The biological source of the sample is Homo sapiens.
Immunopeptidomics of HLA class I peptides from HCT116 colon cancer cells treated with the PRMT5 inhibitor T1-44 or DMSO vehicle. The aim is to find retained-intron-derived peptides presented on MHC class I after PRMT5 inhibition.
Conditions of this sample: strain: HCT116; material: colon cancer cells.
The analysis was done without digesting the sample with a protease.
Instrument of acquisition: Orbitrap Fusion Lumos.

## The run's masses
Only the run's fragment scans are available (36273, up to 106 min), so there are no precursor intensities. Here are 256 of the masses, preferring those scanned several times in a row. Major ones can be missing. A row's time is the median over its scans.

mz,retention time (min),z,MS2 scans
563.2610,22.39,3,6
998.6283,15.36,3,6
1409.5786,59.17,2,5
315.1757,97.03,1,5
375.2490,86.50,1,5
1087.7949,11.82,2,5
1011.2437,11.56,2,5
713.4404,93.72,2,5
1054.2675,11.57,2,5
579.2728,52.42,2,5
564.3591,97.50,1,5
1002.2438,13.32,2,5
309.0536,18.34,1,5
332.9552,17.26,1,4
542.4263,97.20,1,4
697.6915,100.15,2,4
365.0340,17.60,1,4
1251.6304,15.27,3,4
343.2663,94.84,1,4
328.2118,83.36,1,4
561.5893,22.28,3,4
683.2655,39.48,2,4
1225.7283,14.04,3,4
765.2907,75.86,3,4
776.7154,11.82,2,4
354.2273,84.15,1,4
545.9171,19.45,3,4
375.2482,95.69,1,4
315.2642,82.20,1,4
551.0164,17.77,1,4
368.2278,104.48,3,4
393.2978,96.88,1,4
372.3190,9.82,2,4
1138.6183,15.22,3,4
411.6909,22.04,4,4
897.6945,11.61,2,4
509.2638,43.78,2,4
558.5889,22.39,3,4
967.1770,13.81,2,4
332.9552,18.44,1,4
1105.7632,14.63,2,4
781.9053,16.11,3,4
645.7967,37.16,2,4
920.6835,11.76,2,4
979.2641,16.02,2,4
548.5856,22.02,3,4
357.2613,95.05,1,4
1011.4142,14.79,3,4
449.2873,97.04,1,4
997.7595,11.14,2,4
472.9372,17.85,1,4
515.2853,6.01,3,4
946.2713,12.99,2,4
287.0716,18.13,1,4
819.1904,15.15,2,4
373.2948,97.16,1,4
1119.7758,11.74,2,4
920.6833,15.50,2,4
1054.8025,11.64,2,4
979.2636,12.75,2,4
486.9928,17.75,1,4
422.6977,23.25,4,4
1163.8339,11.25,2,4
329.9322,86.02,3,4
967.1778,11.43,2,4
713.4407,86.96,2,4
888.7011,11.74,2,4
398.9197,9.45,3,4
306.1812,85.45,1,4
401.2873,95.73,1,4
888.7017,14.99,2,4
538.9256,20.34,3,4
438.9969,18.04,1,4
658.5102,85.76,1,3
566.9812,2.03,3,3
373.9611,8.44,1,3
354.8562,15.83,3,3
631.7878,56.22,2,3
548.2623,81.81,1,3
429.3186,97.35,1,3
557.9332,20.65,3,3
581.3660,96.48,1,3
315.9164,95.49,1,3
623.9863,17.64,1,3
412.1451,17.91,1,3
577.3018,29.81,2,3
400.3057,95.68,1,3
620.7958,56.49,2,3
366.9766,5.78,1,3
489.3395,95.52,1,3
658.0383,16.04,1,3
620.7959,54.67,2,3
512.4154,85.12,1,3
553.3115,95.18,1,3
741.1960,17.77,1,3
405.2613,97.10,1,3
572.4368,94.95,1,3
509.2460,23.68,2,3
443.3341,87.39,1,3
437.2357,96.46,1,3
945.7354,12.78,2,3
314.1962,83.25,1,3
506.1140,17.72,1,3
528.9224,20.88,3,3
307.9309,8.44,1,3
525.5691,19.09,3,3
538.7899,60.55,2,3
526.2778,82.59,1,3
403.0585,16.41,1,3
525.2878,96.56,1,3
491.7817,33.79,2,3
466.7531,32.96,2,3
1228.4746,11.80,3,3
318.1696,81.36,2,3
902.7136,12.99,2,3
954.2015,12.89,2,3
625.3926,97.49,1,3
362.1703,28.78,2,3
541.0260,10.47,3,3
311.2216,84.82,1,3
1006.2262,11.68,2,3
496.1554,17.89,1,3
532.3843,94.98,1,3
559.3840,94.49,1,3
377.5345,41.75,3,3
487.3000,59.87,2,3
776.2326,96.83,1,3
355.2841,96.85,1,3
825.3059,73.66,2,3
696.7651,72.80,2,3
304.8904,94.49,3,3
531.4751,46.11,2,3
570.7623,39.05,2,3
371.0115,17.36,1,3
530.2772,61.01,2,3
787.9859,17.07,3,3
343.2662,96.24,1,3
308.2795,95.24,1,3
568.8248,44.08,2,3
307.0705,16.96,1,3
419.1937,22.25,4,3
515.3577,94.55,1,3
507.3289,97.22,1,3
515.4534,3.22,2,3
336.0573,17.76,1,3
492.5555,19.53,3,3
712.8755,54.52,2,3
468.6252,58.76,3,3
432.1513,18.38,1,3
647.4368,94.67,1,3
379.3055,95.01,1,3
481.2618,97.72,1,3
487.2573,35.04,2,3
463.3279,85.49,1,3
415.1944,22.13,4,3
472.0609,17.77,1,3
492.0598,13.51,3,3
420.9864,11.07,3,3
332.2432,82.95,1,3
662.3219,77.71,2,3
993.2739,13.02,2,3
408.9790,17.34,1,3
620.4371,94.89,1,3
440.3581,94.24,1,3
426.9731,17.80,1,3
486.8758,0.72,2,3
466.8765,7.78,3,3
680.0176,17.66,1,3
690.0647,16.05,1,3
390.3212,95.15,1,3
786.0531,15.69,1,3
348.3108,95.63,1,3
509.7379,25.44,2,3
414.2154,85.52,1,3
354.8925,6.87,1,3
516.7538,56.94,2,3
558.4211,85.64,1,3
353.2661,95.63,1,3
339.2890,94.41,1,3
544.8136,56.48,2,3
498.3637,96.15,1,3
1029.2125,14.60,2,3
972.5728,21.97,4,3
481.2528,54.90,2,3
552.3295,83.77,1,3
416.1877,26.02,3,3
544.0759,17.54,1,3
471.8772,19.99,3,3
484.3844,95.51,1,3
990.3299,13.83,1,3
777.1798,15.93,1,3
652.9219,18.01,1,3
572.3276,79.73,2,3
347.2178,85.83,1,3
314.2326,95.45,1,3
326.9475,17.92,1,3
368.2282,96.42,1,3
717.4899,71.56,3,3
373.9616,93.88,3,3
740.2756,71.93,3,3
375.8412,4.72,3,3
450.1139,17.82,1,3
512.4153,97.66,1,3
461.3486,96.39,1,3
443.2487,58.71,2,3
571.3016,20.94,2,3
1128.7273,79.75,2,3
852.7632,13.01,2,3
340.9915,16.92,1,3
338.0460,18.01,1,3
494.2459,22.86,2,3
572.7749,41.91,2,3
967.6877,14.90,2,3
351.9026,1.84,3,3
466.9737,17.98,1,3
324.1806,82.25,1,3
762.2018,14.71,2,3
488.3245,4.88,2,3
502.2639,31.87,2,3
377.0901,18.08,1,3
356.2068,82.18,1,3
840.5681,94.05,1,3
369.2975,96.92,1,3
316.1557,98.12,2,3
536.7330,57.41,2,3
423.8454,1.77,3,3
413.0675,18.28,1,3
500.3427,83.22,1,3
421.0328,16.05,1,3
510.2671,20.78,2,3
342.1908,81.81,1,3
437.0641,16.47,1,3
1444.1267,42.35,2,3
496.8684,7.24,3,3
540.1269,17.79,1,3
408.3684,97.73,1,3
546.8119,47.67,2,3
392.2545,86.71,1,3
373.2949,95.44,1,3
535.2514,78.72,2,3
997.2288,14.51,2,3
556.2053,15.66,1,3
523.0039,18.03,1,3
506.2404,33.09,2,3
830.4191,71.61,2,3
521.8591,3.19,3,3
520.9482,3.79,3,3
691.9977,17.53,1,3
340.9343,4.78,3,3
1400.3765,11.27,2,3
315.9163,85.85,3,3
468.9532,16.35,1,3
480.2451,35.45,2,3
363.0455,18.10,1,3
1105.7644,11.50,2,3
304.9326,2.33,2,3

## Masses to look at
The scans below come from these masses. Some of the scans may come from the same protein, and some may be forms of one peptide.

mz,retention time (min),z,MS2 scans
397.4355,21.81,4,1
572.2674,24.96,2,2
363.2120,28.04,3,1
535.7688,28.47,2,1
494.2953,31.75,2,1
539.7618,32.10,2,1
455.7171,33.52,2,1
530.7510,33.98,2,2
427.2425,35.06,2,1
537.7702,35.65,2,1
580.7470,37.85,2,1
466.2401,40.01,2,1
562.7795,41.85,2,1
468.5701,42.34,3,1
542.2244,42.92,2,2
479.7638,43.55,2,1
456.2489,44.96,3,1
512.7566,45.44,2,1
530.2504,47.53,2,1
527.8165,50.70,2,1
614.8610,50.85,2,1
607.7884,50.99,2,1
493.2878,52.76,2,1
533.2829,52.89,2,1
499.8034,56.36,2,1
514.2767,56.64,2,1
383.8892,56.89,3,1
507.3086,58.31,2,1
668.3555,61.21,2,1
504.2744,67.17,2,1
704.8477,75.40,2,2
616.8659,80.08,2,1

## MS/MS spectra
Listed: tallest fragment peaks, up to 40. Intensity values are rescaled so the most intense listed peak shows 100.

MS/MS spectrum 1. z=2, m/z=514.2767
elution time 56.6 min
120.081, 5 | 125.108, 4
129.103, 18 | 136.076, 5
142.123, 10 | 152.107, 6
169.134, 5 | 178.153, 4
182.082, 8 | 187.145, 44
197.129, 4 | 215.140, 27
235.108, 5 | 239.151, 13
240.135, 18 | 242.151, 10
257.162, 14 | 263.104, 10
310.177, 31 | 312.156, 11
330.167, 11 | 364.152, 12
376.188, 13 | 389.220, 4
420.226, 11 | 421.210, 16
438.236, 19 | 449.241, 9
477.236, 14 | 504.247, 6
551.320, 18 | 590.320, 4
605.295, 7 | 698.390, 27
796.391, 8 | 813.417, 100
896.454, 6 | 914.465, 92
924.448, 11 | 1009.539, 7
Candidate peptides:
* LTDFIQKY, firm
Protein: Lysine--tRNA ligase (KARS1, Q15046)
Peaks accounted for:
  120.081 immonium F
  136.076 immonium Y
  182.082 y1
  187.145 a2
  197.129 b2-H2O
  215.140 b2
  235.108 internal DF-CO
  242.151 internal IQ
  257.162 internal QK
  263.104 internal DF
  310.177 y2
  312.156 b3-H2O
  330.167 b3
  364.152 internal TDF
  376.188 internal DFI
  389.220 internal FIQ
  420.226 y3-H2O
  421.210 y3-NH3
  438.236 y3
  449.241 a4
  477.236 b4
  504.247 internal DFIQ
  551.320 y4
  590.320 b5
  698.390 y5
  796.391 y6-NH3
  813.417 y6
  896.454 y7-H2O
  914.465 y7

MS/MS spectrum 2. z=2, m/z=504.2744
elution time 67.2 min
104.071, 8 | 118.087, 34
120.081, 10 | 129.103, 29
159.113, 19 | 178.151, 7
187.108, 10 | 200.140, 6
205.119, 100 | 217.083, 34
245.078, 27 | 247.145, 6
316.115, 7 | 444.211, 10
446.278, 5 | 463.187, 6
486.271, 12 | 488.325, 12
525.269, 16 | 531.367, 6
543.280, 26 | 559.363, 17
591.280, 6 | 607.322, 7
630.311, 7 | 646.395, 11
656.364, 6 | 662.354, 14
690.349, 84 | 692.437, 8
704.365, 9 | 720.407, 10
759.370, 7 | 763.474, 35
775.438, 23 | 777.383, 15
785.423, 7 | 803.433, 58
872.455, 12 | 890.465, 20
Candidate peptides:
* DEAKVFISV, firm
Protein: Grainyhead-like protein 1 homolog (GRHL1, Q9NZI5)
Peaks accounted for:
  118.087 y1
  120.081 immonium F
  187.108 y2-H2O
  200.140 internal AK
  205.119 y2
  217.083 a2
  245.078 b2
  247.145 internal VF
  316.115 b3
  444.211 b4
  446.278 internal AKVF
  488.325 internal KVFI
  525.269 b5-H2O
  543.280 b5
  662.354 a6
  690.349 b6
  692.437 y6
  763.474 y7
  775.438 a7
  785.423 b7-H2O
  803.433 b7
  872.455 b8-H2O
  890.465 b8

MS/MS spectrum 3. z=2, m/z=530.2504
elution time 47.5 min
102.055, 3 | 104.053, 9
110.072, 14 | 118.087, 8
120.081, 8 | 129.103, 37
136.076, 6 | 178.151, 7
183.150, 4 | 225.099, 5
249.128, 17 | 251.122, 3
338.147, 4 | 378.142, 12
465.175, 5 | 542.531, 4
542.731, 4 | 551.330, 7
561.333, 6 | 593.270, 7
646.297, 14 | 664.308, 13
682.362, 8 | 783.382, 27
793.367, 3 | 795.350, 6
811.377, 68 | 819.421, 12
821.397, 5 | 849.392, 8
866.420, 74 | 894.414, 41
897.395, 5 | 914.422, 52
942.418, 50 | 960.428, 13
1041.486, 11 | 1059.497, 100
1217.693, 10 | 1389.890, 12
Candidate peptides:
* [Gln->pyro-Glu]-QEHSKAFMV, firm
Protein: Protein regulator of cytokinesis 1 (PRC1, O43663)
Peaks accounted for:
  102.055 immonium E
  104.053 immonium M
  110.072 immonium H
  118.087 y1
  120.081 immonium F
  249.128 y2
  378.142 b3
  465.175 b4
  593.270 b5
  646.297 b6-H2O
  664.308 b6
  682.362 y6
  783.382 a7
  793.367 b7-H2O
  811.377 b7
  819.421 y7
  914.422 a8
  942.418 b8
  1059.497 precursor

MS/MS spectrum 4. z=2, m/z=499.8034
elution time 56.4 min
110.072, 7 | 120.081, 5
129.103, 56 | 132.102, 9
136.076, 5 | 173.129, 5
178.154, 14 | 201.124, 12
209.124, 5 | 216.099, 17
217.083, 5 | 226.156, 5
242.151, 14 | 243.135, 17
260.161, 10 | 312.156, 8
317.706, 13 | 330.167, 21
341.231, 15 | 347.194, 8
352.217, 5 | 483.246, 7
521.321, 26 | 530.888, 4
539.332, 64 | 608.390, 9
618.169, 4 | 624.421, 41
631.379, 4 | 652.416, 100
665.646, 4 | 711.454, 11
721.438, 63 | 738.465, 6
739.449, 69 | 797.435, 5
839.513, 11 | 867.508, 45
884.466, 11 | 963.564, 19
Candidate peptides:
* RLAPTLSQL, firm
Protein: Activating signal cointegrator 1 complex subunit 2 (ASCC2, Q9H1I8)
Peaks accounted for:
  132.102 y1
  173.129 internal LS-CO
  201.124 internal LS
  216.099 internal SQ
  242.151 y2-H2O
  243.135 y2-NH3
  260.161 y2
  317.706 b6-H2O++
  330.167 y3-NH3
  341.231 b3
  347.194 y3
  521.321 b5-H2O
  539.332 b5
  624.421 a6
  652.416 b6
  711.454 a7
  721.438 b7-H2O
  739.449 b7
  839.513 a8
  867.508 b8

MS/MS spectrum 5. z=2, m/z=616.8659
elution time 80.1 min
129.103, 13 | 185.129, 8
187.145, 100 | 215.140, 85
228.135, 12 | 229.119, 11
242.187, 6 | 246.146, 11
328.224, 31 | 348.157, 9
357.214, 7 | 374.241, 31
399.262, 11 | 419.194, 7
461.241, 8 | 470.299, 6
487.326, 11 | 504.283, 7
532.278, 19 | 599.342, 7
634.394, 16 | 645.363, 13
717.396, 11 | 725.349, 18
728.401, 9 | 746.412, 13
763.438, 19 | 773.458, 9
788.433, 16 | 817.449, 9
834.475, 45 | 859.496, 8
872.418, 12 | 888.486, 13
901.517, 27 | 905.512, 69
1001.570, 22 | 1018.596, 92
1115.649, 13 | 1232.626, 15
Candidate peptides:
* TLLAAEFLKQV, firm
Protein: T-complex protein 1 subunit eta (CCT7, Q99832)
Peaks accounted for:
  185.129 internal LA
  187.145 a2
  215.140 b2
  228.135 y2-H2O
  229.119 y2-NH3
  242.187 internal LK
  246.146 y2
  328.224 b3
  348.157 internal AEF
  357.214 y3-NH3
  374.241 y3
  399.262 b4
  419.194 internal AAEF
  461.241 internal AEFL
  470.299 b5
  487.326 y4
  599.342 b6
  634.394 y5
  728.401 b7-H2O
  746.412 b7
  763.438 y6
  817.449 y7-NH3
  834.475 y7
  859.496 b8
  888.486 y8-NH3
  905.512 y8
  1001.570 y9-NH3
  1018.596 y9
  1115.649 b10

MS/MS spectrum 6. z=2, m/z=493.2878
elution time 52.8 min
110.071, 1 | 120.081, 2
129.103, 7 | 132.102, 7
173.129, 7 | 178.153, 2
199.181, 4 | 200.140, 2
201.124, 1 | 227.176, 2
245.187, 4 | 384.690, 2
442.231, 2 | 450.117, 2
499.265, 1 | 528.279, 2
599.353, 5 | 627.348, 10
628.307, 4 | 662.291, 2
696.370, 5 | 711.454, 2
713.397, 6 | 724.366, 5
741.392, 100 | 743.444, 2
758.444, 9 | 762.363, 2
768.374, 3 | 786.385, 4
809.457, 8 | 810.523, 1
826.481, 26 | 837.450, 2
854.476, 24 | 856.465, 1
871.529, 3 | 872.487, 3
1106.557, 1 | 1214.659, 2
Candidate peptides:
* IEERVNIL, speculative
* IEREVNIL, speculative
* LEREVNIL, speculative
Peaks accounted for (best match):
  132.102 y1
  227.176 y2-H2O
  245.187 y2
  499.265 internal ERVN
  528.279 b4
  599.353 a5
  627.348 b5
  713.397 a6
  724.366 b6-NH3
  741.392 b6
  743.444 y6
  826.481 a7
  837.450 b7-NH3
  854.476 b7
  872.487 y7

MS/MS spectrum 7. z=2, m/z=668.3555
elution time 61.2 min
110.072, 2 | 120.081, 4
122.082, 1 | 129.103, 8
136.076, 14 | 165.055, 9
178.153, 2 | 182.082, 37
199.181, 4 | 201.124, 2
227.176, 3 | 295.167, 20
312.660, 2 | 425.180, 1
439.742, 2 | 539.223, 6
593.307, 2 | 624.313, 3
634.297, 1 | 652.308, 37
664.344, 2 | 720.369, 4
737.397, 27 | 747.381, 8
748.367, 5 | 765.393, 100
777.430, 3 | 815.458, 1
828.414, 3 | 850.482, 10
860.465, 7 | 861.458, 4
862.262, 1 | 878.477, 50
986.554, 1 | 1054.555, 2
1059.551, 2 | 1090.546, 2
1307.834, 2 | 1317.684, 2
Candidate peptides: no reliable match

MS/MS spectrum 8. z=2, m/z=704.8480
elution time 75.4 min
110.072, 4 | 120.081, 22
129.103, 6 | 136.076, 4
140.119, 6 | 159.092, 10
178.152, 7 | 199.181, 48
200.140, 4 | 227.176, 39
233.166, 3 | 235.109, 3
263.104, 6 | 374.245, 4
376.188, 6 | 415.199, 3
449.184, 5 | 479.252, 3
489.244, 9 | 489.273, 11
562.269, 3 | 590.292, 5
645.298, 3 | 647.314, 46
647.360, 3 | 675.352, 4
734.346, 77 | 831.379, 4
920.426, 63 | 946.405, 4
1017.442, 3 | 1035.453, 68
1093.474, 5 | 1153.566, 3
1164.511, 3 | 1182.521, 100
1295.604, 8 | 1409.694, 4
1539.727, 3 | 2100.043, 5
Candidate peptides:
* LLFDWSGTGRADA, firm
Protein: UL16-binding protein 3 (ULBP3, Q9BZM4)
Peaks accounted for:
  120.081 immonium F
  159.092 immonium W
  199.181 a2
  227.176 b2
  235.109 internal FD-CO
  263.104 internal FD
  374.245 b3
  376.188 internal LFD
  415.199 y4-NH3
  449.184 internal FDW
  489.244 y5
  489.273 b4
  562.269 internal LFDW
  590.292 y6
  647.314 y7
  647.360 a5
  675.352 b5
  734.346 y8
  920.426 y9
  1017.442 y10-H2O
  1035.453 y10
  1164.511 y11-H2O
  1182.521 y11
  1295.604 y12

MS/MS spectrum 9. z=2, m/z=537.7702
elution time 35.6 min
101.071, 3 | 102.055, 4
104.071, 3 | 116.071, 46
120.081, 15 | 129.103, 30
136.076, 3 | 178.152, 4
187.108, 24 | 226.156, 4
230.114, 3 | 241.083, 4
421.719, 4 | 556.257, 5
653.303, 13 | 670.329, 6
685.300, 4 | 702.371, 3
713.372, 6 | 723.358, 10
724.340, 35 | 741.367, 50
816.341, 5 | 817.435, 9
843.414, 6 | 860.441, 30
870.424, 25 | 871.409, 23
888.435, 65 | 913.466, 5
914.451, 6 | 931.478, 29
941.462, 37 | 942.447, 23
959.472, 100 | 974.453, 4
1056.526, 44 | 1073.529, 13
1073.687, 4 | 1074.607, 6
Candidate peptides:
* QEQRQAFAP, firm
Protein: Protein regulator of cytokinesis 1 (PRC1, O43663)
Peaks accounted for:
  101.071 a1
  102.055 immonium E
  116.071 y1
  120.081 immonium F
  187.108 y2
  230.114 a2
  241.083 b2-NH3
  653.303 b5-NH3
  670.329 b5
  713.372 a6
  723.358 b6-H2O
  724.340 b6-NH3
  741.367 b6
  817.435 y7
  860.441 a7
  870.424 b7-H2O
  871.409 b7-NH3
  888.435 b7
  931.478 a8
  941.462 b8-H2O
  942.447 b8-NH3
  959.472 b8

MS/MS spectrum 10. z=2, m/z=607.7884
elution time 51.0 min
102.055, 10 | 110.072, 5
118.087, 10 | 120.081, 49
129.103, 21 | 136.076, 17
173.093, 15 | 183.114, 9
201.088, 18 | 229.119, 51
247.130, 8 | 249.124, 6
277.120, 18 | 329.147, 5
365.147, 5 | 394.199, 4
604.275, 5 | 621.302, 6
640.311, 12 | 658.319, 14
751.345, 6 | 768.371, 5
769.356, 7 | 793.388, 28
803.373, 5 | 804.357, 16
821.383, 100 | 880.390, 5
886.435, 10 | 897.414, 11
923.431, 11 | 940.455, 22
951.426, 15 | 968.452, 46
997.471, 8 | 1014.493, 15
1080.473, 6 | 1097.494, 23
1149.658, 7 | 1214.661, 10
Candidate peptides:
* AEQKSNYFEV, firm
Protein: E3 ubiquitin-protein ligase DTX3L (DTX3L, Q8TDB6)
Peaks accounted for:
  102.055 immonium E
  118.087 y1
  120.081 immonium F
  136.076 immonium Y
  173.093 a2
  201.088 b2
  229.119 y2-H2O
  247.130 y2
  249.124 internal FE-CO
  277.120 internal FE
  329.147 b3
  365.147 internal SNY
  394.199 y3
  640.311 b6-H2O
  658.319 b6
  793.388 a7
  803.373 b7-H2O
  804.357 b7-NH3
  821.383 b7
  886.435 y7
  940.455 a8
  951.426 b8-NH3
  968.452 b8
  997.471 y8-NH3
  1014.493 y8
  1080.473 b9-NH3
  1097.494 b9

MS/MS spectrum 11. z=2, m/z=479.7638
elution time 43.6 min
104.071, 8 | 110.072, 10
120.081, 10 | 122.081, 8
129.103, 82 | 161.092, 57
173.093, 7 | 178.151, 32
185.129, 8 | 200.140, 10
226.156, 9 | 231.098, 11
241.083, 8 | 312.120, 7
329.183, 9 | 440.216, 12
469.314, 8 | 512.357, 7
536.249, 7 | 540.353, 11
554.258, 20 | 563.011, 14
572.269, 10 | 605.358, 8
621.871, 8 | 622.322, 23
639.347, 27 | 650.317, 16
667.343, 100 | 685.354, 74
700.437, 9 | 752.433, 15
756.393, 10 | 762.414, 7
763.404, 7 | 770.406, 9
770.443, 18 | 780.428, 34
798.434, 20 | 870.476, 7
Candidate peptides:
* EEAKNILAA, firm
Protein: Dual specificity protein phosphatase 22 (DUSP22, Q9NRW4)
Peaks accounted for:
  161.092 y2
  185.129 internal LA
  200.140 internal AK
  231.098 a2
  241.083 b2-H2O
  312.120 b3-H2O
  329.183 internal EAK
  440.216 b4-H2O
  469.314 internal KNIL
  554.258 b5-H2O
  572.269 b5
  667.343 b6-H2O
  685.354 b6
  700.437 y7
  770.443 a7
  780.428 b7-H2O
  798.434 b7

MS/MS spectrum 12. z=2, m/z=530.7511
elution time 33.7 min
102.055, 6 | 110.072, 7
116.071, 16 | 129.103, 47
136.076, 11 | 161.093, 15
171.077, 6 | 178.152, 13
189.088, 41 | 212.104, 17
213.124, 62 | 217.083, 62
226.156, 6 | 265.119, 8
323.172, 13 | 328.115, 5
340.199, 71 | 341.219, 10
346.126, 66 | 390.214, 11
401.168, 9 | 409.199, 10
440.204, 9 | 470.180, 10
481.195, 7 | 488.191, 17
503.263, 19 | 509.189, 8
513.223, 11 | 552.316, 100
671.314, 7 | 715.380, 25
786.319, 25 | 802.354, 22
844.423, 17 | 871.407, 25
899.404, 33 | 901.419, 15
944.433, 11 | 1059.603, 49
Candidate peptides:
* SEEYPNKPP, firm
Protein: Ubiquitin-conjugating enzyme E2 B (UBE2B, P63146)
Peaks accounted for:
  102.055 immonium E
  116.071 y1
  136.076 immonium Y
  189.088 a2
  212.104 internal PN
  213.124 y2
  217.083 b2
  226.156 internal KP
  328.115 b3-H2O
  340.199 internal PNK
  341.219 y3
  346.126 b3
  481.195 a4
  503.263 internal YPNK
  509.189 b4
  552.316 y5
  715.380 y6
  844.423 y7

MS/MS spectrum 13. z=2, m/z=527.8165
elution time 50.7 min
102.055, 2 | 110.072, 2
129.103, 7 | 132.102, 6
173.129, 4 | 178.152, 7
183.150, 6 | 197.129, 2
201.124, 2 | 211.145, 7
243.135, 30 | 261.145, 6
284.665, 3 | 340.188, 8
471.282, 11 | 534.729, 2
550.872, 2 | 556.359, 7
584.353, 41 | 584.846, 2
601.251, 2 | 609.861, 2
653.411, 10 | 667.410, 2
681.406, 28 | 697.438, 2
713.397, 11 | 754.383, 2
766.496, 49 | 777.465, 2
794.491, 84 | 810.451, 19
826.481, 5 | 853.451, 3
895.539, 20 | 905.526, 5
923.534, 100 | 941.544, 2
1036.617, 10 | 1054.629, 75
Candidate peptides:
* KRGEIPLEL, firm
Protein: UBX domain-containing protein 2B (UBXN2B, Q14CS0)
Peaks accounted for:
  102.055 immonium E
  132.102 y1
  183.150 internal IP-CO
  211.145 internal IP
  243.135 y2-H2O
  261.145 y2
  340.188 internal EIP
  471.282 y4
  556.359 a5
  584.353 b5
  653.411 a6
  681.406 b6
  766.496 a7
  777.465 b7-NH3
  794.491 b7
  895.539 a8
  905.526 b8-H2O
  923.534 b8
  1054.629 precursor

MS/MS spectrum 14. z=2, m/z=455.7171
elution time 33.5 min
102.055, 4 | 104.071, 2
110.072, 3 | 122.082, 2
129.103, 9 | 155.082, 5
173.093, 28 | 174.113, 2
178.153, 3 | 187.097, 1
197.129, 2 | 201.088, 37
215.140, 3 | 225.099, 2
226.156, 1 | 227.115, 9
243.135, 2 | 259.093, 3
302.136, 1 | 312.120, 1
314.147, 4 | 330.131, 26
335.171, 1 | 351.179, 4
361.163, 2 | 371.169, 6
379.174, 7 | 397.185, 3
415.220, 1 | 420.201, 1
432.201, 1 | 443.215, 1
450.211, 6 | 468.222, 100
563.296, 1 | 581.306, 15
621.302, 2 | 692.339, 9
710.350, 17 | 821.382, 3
Candidate peptides:
* AEELPGSHA, firm
Protein: Eukaryotic translation initiation factor 3 subunit B (EIF3B, P55884)
Peaks accounted for:
  102.055 immonium E
  110.072 immonium H
  155.082 internal PG
  173.093 a2
  201.088 b2
  215.140 internal EL-CO
  225.099 internal SH
  227.115 y2
  243.135 internal EL
  259.093 internal EE
  302.136 a3
  312.120 b3-H2O
  314.147 y3
  330.131 b3
  371.169 y4
  379.174 internal PGSH
  415.220 a4
  420.201 y8++
  443.215 b4
  450.211 y5-H2O
  468.222 y5
  563.296 y6-H2O
  581.306 y6
  692.339 y7-H2O
  710.350 y7
  821.382 b8

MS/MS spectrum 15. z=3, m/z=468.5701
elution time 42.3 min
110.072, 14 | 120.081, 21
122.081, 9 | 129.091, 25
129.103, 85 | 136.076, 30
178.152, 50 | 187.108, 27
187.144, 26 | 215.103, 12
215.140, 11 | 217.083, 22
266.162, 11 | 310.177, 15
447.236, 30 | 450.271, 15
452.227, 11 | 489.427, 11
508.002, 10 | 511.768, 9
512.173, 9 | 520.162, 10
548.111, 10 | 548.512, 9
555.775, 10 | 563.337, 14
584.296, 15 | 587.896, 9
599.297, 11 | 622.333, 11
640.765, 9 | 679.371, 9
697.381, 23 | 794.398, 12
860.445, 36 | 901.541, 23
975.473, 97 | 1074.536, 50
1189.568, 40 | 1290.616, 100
Candidate peptides:
* ITDVDYLHHKY, firm
Protein: Equilibrative nucleoside transporter 4 (SLC29A4, Q7RTT9)
Peaks accounted for:
  110.072 immonium H
  136.076 immonium Y
  187.108 internal DV-CO
  187.144 a2
  215.103 internal DV
  215.140 b2
  217.083 internal TD
  266.162 internal HK
  310.177 y2
  447.236 y3
  584.296 y4
  697.381 y5
  860.445 y6
  975.473 y7
  1074.536 y8
  1189.568 y9
  1290.616 y10

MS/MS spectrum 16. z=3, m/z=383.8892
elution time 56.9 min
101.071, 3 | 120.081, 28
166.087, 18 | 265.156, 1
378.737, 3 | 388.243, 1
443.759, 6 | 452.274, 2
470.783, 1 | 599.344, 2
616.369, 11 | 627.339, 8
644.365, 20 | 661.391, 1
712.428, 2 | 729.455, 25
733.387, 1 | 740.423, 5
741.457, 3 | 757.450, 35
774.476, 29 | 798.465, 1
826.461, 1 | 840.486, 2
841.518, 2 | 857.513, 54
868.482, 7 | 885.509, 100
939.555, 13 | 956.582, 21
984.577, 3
Candidate peptides:
* RRSPFLQVF, firm
Protein: Protein transport protein Sec23B (SEC23B, Q15437)
Peaks accounted for:
  101.071 immonium Q
  120.081 immonium F
  166.087 y1
  265.156 y2
  616.369 a5
  627.339 b5-NH3
  644.365 b5
  729.455 a6
  733.387 y6-NH3
  740.423 b6-NH3
  757.450 b6
  857.513 a7
  868.482 b7-NH3
  885.509 b7
  956.582 a8
  984.577 b8

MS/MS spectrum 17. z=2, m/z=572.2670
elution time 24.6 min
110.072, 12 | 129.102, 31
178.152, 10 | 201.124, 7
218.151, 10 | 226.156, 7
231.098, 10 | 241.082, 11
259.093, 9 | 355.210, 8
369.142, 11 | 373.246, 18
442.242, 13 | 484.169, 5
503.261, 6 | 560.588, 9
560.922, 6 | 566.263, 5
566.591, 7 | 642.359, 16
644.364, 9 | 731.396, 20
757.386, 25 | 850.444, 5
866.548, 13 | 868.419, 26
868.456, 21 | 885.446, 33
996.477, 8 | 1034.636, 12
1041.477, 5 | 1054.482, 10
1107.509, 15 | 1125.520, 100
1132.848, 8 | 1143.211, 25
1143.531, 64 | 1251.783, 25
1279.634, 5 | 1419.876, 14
Candidate peptides:
* EEQDSLSHKA, firm
Protein: Cerebellar degeneration-related protein 2 (CDR2, Q01850)
Peaks accounted for:
  110.072 immonium H
  201.124 y2-NH3
  218.151 y2
  231.098 a2
  241.082 b2-H2O
  259.093 b2
  355.210 y3
  369.142 b3-H2O
  442.242 y4
  484.169 b4-H2O
  642.359 y6
  757.386 y7
  868.419 y8-NH3
  885.446 y8
  996.477 y9-H2O
  1054.482 b9
  1143.531 precursor

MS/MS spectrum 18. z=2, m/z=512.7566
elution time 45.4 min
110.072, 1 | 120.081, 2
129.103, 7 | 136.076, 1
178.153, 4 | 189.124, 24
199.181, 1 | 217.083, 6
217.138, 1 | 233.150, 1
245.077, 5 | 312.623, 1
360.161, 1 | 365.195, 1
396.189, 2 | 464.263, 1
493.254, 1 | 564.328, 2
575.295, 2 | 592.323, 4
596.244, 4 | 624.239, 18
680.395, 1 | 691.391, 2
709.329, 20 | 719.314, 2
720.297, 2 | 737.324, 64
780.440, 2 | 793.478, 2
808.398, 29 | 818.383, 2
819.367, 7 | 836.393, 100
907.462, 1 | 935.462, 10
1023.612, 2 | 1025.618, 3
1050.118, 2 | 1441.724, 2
Candidate peptides:
* DEQNHLVVA, firm
Protein: Histone-binding protein RBBP7 (RBBP7, Q16576)
Peaks accounted for:
  110.072 immonium H
  189.124 y2
  217.083 a2
  245.077 b2
  312.623 b5++
  360.161 b6-H2O++
  365.195 internal NHL
  464.263 internal NHLV
  493.254 internal QNHL
  596.244 a5
  624.239 b5
  709.329 a6
  719.314 b6-H2O
  720.297 b6-NH3
  737.324 b6
  780.440 y7
  808.398 a7
  818.383 b7-H2O
  819.367 b7-NH3
  836.393 b7
  907.462 a8
  935.462 b8

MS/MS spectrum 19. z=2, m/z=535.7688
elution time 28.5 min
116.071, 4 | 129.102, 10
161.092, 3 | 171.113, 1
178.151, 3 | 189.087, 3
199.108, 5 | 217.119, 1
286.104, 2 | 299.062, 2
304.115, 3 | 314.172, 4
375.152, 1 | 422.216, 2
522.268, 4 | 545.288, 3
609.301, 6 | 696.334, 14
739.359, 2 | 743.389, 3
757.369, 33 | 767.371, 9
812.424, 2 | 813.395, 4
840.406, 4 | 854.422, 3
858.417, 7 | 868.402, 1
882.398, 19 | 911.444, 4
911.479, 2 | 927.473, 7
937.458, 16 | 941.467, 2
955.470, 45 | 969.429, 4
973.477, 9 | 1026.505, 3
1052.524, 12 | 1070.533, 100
Candidate peptides:
* REMKPDPTP, firm
Protein: Activating signal cointegrator 1 complex subunit 2 (ASCC2, Q9H1I8)
Peaks accounted for:
  116.071 y1
  199.108 y2-H2O
  217.119 y2
  314.172 y3
  545.288 b4
  739.359 b6-H2O
  757.369 b6
  767.371 y7-H2O
  854.422 b7
  927.473 a8
  937.458 b8-H2O
  955.470 b8
  1070.533 precursor
Probable second peptide in the scan: TSDASSPRSY (2+, m/z 535.74): b2 189.087, b3 304.115, b4 375.152, y4 522.268, y5 609.301, y6 696.334, y8 882.398, y9 969.429

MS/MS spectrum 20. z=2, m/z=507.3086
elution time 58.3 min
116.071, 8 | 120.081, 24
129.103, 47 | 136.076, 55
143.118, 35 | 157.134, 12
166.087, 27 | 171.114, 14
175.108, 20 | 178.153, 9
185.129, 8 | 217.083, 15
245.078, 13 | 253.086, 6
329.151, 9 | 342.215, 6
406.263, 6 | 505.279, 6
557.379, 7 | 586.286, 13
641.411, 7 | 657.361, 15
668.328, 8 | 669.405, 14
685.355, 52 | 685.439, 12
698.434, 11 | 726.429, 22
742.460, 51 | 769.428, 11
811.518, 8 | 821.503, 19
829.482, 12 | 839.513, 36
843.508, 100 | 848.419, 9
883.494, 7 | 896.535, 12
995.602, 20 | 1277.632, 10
Candidate peptides:
* GLTGQRLLGV, firm
Protein: Probable RNA-binding protein 23 (RBM23, Q86U06)
Peaks accounted for:
  143.118 a2
  171.114 b2
  175.108 y2
  557.379 y5
  685.439 y6
  698.434 a7
  726.429 b7
  742.460 y7
  811.518 a8
  821.503 b8-H2O
  839.513 b8
  843.508 y8
  896.535 b9

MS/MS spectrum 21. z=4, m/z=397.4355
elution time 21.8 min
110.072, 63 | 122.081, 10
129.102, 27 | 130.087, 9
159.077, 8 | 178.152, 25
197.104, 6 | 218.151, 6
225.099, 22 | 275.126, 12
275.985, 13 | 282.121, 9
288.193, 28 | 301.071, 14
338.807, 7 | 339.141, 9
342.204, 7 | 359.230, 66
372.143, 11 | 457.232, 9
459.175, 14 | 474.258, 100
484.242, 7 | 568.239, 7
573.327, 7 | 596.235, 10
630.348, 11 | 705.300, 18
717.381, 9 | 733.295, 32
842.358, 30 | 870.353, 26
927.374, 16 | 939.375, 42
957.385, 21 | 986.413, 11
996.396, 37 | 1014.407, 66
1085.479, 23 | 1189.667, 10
Candidate peptides: unknown

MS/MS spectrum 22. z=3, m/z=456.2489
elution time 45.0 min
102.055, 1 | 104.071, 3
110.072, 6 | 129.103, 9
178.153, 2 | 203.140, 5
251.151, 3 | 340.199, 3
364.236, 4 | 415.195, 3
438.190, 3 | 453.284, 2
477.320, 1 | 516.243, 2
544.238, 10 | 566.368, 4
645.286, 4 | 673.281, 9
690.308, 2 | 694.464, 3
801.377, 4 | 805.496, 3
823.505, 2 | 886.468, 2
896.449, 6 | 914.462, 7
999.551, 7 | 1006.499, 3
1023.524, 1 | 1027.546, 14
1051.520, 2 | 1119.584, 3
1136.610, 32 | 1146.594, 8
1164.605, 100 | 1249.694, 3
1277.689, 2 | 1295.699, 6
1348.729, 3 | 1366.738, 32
Candidate peptides:
* REEEEKLLHLA, firm
Protein: Cell division cycle 5-like protein (CDC5L, Q99459)
Peaks accounted for:
  102.055 immonium E
  110.072 immonium H
  203.140 y2
  251.151 internal LH
  340.199 y3
  364.236 internal LLH
  415.195 b3
  453.284 y4
  477.320 internal LLHL
  516.243 a4
  544.238 b4
  566.368 y5
  645.286 a5
  673.281 b5
  694.464 y6
  801.377 b6
  805.496 y7-H2O
  823.505 y7
  886.468 a7
  896.449 b7-H2O
  914.462 b7
  999.551 a8
  1027.546 b8
  1136.610 a9
  1146.594 b9-H2O
  1164.605 b9
  1249.694 a10
  1277.689 b10
  1366.738 precursor

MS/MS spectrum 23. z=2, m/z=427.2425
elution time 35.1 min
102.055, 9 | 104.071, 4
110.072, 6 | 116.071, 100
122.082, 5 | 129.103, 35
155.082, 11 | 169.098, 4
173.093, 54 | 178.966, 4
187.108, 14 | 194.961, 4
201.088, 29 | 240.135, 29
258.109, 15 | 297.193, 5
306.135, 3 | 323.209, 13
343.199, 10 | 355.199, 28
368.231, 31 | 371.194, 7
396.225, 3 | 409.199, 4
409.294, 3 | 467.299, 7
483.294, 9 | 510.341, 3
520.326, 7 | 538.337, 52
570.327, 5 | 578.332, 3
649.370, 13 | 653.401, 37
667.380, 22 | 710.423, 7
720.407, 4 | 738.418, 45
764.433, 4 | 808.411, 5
Candidate peptides:
* AEGLKPAAP, firm
Protein: B-cell lymphoma 6 protein (BCL6, P41182)
Peaks accounted for:
  102.055 immonium E
  116.071 y1
  169.098 y2-H2O
  173.093 a2
  187.108 y2
  201.088 b2
  240.135 y3-H2O
  258.109 b3
  297.193 internal KPA
  343.199 a4
  355.199 y4
  368.231 internal KPAA
  371.194 b4
  483.294 y5
  578.332 b6-H2O
  649.370 b7-H2O
  653.401 y7
  667.380 b7
  710.423 a8
  720.407 b8-H2O
  738.418 b8
  764.433 y8-H2O

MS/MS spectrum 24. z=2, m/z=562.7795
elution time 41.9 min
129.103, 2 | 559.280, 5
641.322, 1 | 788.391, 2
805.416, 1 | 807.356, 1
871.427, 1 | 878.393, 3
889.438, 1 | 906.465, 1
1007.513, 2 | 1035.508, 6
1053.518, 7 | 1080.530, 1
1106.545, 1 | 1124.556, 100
Candidate peptides:
* RRMDVFTEA, good
Protein: Conserved oligomeric Golgi complex subunit 8 (COG8, Q96MW5)
Peaks accounted for:
  559.280 b4
  641.322 b5-NH3
  788.391 b6-NH3
  805.416 b6
  889.438 b7-NH3
  906.465 b7
  1007.513 a8
  1035.508 b8
  1124.556 precursor

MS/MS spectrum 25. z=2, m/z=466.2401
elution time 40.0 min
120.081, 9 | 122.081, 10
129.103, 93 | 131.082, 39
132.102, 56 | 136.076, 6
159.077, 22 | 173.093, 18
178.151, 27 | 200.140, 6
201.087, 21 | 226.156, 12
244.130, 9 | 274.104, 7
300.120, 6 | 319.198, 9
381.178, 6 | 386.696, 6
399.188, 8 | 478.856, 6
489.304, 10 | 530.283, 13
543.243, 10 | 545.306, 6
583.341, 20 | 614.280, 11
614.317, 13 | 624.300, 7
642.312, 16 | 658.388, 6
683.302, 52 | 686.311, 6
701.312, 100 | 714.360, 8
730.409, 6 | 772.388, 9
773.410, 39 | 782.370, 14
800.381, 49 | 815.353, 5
Candidate peptides:
* SADKPDSVL, firm
Protein: DNA helicase MCM9 (MCM9, Q9NXL9)
Peaks accounted for:
  131.082 a2
  132.102 y1
  159.077 b2
  226.156 internal KP
  244.130 internal DK
  274.104 b3
  300.120 internal PDS
  399.188 internal PDSV
  530.283 y5
  614.280 b6
  683.302 b7-H2O
  701.312 b7
  772.388 a8
  773.410 y7
  782.370 b8-H2O
  800.381 b8

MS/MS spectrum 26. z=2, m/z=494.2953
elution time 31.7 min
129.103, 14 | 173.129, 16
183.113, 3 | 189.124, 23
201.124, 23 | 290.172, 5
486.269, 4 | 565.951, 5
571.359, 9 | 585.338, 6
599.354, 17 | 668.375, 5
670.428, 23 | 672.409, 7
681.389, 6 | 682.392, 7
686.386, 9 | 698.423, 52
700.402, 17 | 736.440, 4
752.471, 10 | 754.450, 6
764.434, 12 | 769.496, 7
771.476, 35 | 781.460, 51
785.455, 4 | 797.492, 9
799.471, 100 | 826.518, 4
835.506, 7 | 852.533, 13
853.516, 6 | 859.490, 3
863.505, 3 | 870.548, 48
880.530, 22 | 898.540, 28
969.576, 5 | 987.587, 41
Candidate peptides:
* KNKDIVTVA, firm
Protein: Glia-derived nexin (SERPINE2, P07093)
Peaks accounted for:
  173.129 internal VT-CO
  183.113 internal VT-H2O
  189.124 y2
  201.124 internal VT
  290.172 y3
  486.269 b4
  571.359 a5
  599.354 b5
  670.428 a6
  681.389 b6-NH3
  698.423 b6
  771.476 a7
  781.460 b7-H2O
  799.471 b7
  859.490 y8
  870.548 a8
  880.530 b8-H2O
  898.540 b8
  987.587 precursor

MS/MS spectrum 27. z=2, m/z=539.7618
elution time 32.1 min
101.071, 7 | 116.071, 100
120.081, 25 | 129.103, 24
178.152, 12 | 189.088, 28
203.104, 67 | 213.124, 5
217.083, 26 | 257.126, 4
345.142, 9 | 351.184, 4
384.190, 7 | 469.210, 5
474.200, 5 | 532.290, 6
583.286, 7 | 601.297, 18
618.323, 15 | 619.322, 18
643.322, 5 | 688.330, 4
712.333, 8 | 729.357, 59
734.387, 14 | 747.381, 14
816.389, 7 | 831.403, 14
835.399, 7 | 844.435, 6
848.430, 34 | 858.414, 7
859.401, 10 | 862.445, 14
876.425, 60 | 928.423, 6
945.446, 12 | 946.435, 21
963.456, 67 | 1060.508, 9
Candidate peptides:
* SEQKQQFSP, firm
Protein: E3 ubiquitin-protein ligase DTX3L (DTX3L, Q8TDB6)
Peaks accounted for:
  101.071 immonium Q
  116.071 y1
  120.081 immonium F
  189.088 a2
  203.104 y2
  217.083 b2
  257.126 internal QQ
  345.142 b3
  532.290 internal KQQF
  583.286 b5-H2O
  601.297 b5
  712.333 b6-NH3
  729.357 b6
  734.387 y6
  844.435 y7-H2O
  848.430 a7
  858.414 b7-H2O
  859.401 b7-NH3
  862.445 y7
  876.425 b7
  945.446 b8-H2O
  946.435 b8-NH3
  963.456 b8

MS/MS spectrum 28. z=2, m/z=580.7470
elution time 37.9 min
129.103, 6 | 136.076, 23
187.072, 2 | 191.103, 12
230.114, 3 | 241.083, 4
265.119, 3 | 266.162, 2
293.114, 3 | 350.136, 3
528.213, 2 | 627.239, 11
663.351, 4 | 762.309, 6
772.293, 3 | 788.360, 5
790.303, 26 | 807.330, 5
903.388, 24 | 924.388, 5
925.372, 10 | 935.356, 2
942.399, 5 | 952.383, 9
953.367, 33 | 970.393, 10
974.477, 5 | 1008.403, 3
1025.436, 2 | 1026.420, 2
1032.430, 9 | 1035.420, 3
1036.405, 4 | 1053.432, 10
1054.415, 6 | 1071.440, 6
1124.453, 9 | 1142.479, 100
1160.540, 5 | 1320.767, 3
Candidate peptides:
* QEDDRYYTA, firm
Protein: Attractin (ATRN, O75882)
Peaks accounted for:
  136.076 immonium Y
  191.103 y2
  230.114 a2
  241.083 b2-NH3
  265.119 internal YT
  627.239 b5-NH3
  788.360 y6
  790.303 b6-NH3
  807.330 b6
  903.388 y7
  942.399 a7
  952.383 b7-H2O
  953.367 b7-NH3
  970.393 b7
  1032.430 y8
  1053.432 b8-H2O
  1054.415 b8-NH3
  1071.440 b8

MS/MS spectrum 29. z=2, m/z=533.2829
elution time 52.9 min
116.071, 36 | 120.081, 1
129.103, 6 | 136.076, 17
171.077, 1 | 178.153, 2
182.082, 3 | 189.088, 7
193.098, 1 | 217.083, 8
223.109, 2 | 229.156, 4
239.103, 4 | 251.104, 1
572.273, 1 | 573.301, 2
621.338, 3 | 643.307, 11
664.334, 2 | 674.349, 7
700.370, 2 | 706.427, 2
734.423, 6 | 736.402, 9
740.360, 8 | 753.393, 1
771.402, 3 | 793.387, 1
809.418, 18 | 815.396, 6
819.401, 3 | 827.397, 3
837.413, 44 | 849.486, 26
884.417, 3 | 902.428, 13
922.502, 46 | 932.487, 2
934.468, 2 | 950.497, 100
Candidate peptides:
* SELSRTYLP, firm
Protein: Cytosolic carboxypeptidase 1 (AGTPBP1, Q9UPW5)
Peaks accounted for:
  116.071 y1
  136.076 immonium Y
  189.088 a2
  217.083 b2
  229.156 y2
  573.301 b5
  674.349 b6
  736.402 y6
  809.418 a7
  819.401 b7-H2O
  837.413 b7
  849.486 y7
  922.502 a8
  932.487 b8-H2O
  950.497 b8
Probable second peptide in the scan: YSDKYGLGY (2+, m/z 533.25): y1 182.082, y2 239.103, b2 251.104, y5 572.273, y6 700.370, y7 815.396, b7 827.397, b8 884.417, y8 902.428

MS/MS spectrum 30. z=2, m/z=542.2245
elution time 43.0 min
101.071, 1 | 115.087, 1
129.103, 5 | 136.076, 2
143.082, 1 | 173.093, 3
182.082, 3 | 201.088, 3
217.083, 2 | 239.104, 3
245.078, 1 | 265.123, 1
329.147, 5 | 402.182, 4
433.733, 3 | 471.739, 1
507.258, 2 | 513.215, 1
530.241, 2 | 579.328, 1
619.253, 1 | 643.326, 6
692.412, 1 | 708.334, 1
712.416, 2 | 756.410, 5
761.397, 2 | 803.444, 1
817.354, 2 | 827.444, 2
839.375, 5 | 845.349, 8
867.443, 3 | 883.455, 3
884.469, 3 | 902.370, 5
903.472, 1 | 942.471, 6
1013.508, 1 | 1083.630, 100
Candidate peptides:
* DEMRSPEGY, firm
Protein: Zinc finger protein 768 (ZNF768, Q9H5H4)
Peaks accounted for:
  136.076 immonium Y
  182.082 y1
  217.083 a2
  239.104 y2
  245.078 b2
  619.253 b5
  708.334 y6
  817.354 a7
  839.375 y7
  845.349 b7
  902.370 b8

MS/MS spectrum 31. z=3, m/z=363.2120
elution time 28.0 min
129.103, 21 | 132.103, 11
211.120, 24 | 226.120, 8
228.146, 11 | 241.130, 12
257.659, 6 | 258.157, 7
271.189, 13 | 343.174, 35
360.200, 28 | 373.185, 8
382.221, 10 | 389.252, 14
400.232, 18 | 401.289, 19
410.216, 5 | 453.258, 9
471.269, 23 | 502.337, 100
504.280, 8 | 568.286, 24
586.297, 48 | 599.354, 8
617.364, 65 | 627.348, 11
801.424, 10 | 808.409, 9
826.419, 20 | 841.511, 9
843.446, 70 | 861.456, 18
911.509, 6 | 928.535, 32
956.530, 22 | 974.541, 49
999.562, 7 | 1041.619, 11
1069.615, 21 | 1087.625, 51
Candidate peptides:
* ARDKDTRIL, firm
Protein: Amyloid beta precursor protein binding family B member 2 (APBB2, Q92870)
Peaks accounted for:
  132.103 y1
  211.120 b2-NH3
  228.146 b2
  258.157 internal TR
  343.174 b3
  373.185 internal DTR
  400.232 internal RDK
  401.289 y3
  453.258 b4-H2O
  471.269 b4
  502.337 y4
  568.286 b5-H2O
  586.297 b5
  599.354 y5-H2O
  617.364 y5
  826.419 b7-NH3
  843.446 b7
  928.535 a8
  956.530 b8
  999.562 y8-NH3
  1087.625 precursor

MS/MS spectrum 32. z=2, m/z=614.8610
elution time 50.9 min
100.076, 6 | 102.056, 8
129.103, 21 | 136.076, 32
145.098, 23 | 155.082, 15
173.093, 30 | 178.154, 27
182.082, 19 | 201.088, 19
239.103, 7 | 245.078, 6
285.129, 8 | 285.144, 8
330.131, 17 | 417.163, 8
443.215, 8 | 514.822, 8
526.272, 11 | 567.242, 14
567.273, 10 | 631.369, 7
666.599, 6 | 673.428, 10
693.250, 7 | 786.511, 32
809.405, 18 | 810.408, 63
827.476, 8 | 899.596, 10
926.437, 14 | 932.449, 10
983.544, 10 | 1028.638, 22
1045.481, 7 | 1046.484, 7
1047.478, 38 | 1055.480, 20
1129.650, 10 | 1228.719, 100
Candidate peptides:
* AEEILEKGLKV, firm
Protein: Large ribosomal subunit protein uL5 (RPL11, P62913)
Peaks accounted for:
  100.076 y1-H2O
  102.056 immonium E
  173.093 a2
  201.088 b2
  330.131 b3
  443.215 b4
  514.822 y9++
  673.428 y6
  786.511 y7
  899.596 y8
  983.544 b9
  1028.638 y9
  1228.719 precursor

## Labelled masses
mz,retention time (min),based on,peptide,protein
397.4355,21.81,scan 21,unassigned,-
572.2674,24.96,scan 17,EEQDSLSHKA,CDR2
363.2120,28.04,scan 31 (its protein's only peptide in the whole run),ARDKDTRIL,APBB2 (rests on one peptide)
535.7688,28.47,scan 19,REMKPDPTP,ASCC2
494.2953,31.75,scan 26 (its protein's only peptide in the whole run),KNKDIVTVA,SERPINE2 (rests on one peptide)
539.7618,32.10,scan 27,SEQKQQFSP,DTX3L
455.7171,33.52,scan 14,AEELPGSHA,EIF3B
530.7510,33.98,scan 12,SEEYPNKPP,UBE2B
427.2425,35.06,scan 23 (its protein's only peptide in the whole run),AEGLKPAAP,BCL6 (rests on one peptide)
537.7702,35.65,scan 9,QEQRQAFAP,PRC1
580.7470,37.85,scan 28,QEDDRYYTA,ATRN
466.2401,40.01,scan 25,SADKPDSVL,MCM9
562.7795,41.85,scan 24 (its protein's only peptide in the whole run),RRMDVFTEA,COG8 (rests on one peptide)
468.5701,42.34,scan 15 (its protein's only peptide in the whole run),ITDVDYLHHKY,SLC29A4 (rests on one peptide)
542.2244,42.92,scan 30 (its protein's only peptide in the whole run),DEMRSPEGY,ZNF768 (rests on one peptide)
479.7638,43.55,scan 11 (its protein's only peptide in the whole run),EEAKNILAA,DUSP22 (rests on one peptide)
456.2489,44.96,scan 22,REEEEKLLHLA,CDC5L
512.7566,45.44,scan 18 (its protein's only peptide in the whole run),DEQNHLVVA,RBBP7 (rests on one peptide)
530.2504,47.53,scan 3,[Gln->pyro-Glu]-QEHSKAFMV,PRC1
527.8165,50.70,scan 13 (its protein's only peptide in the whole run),KRGEIPLEL,UBXN2B (rests on one peptide)
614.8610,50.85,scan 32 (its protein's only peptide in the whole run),AEEILEKGLKV,RPL11 (rests on one peptide)
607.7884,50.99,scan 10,AEQKSNYFEV,DTX3L
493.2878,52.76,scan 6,IEERVNIL (only a guess),-
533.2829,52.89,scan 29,SELSRTYLP,AGTPBP1
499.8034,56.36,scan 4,RLAPTLSQL,ASCC2
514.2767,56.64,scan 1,LTDFIQKY,KARS1
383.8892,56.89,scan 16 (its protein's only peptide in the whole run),RRSPFLQVF,SEC23B (rests on one peptide)
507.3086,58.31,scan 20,GLTGQRLLGV,RBM23
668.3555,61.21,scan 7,unassigned,-
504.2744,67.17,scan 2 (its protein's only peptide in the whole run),DEAKVFISV,GRHL1 (rests on one peptide)
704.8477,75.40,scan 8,LLFDWSGTGRADA,ULBP3
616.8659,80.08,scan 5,TLLAAEFLKQV,CCT7

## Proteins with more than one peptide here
- Scans 3 and 9: 2 peptides of Protein regulator of cytokinesis 1 (PRC1, O43663). These scans cover residues 312-320 and 415-423 of its 620 residues.
- Scans 4 and 19: 2 peptides of Activating signal cointegrator 1 complex subunit 2 (ASCC2, Q9H1I8). These scans cover residues 509-517 and 523-531 of its 757 residues.
- Scans 10 and 27: 2 peptides of E3 ubiquitin-protein ligase DTX3L (DTX3L, Q8TDB6). These scans cover residues 195-203 and 229-238 of its 740 residues.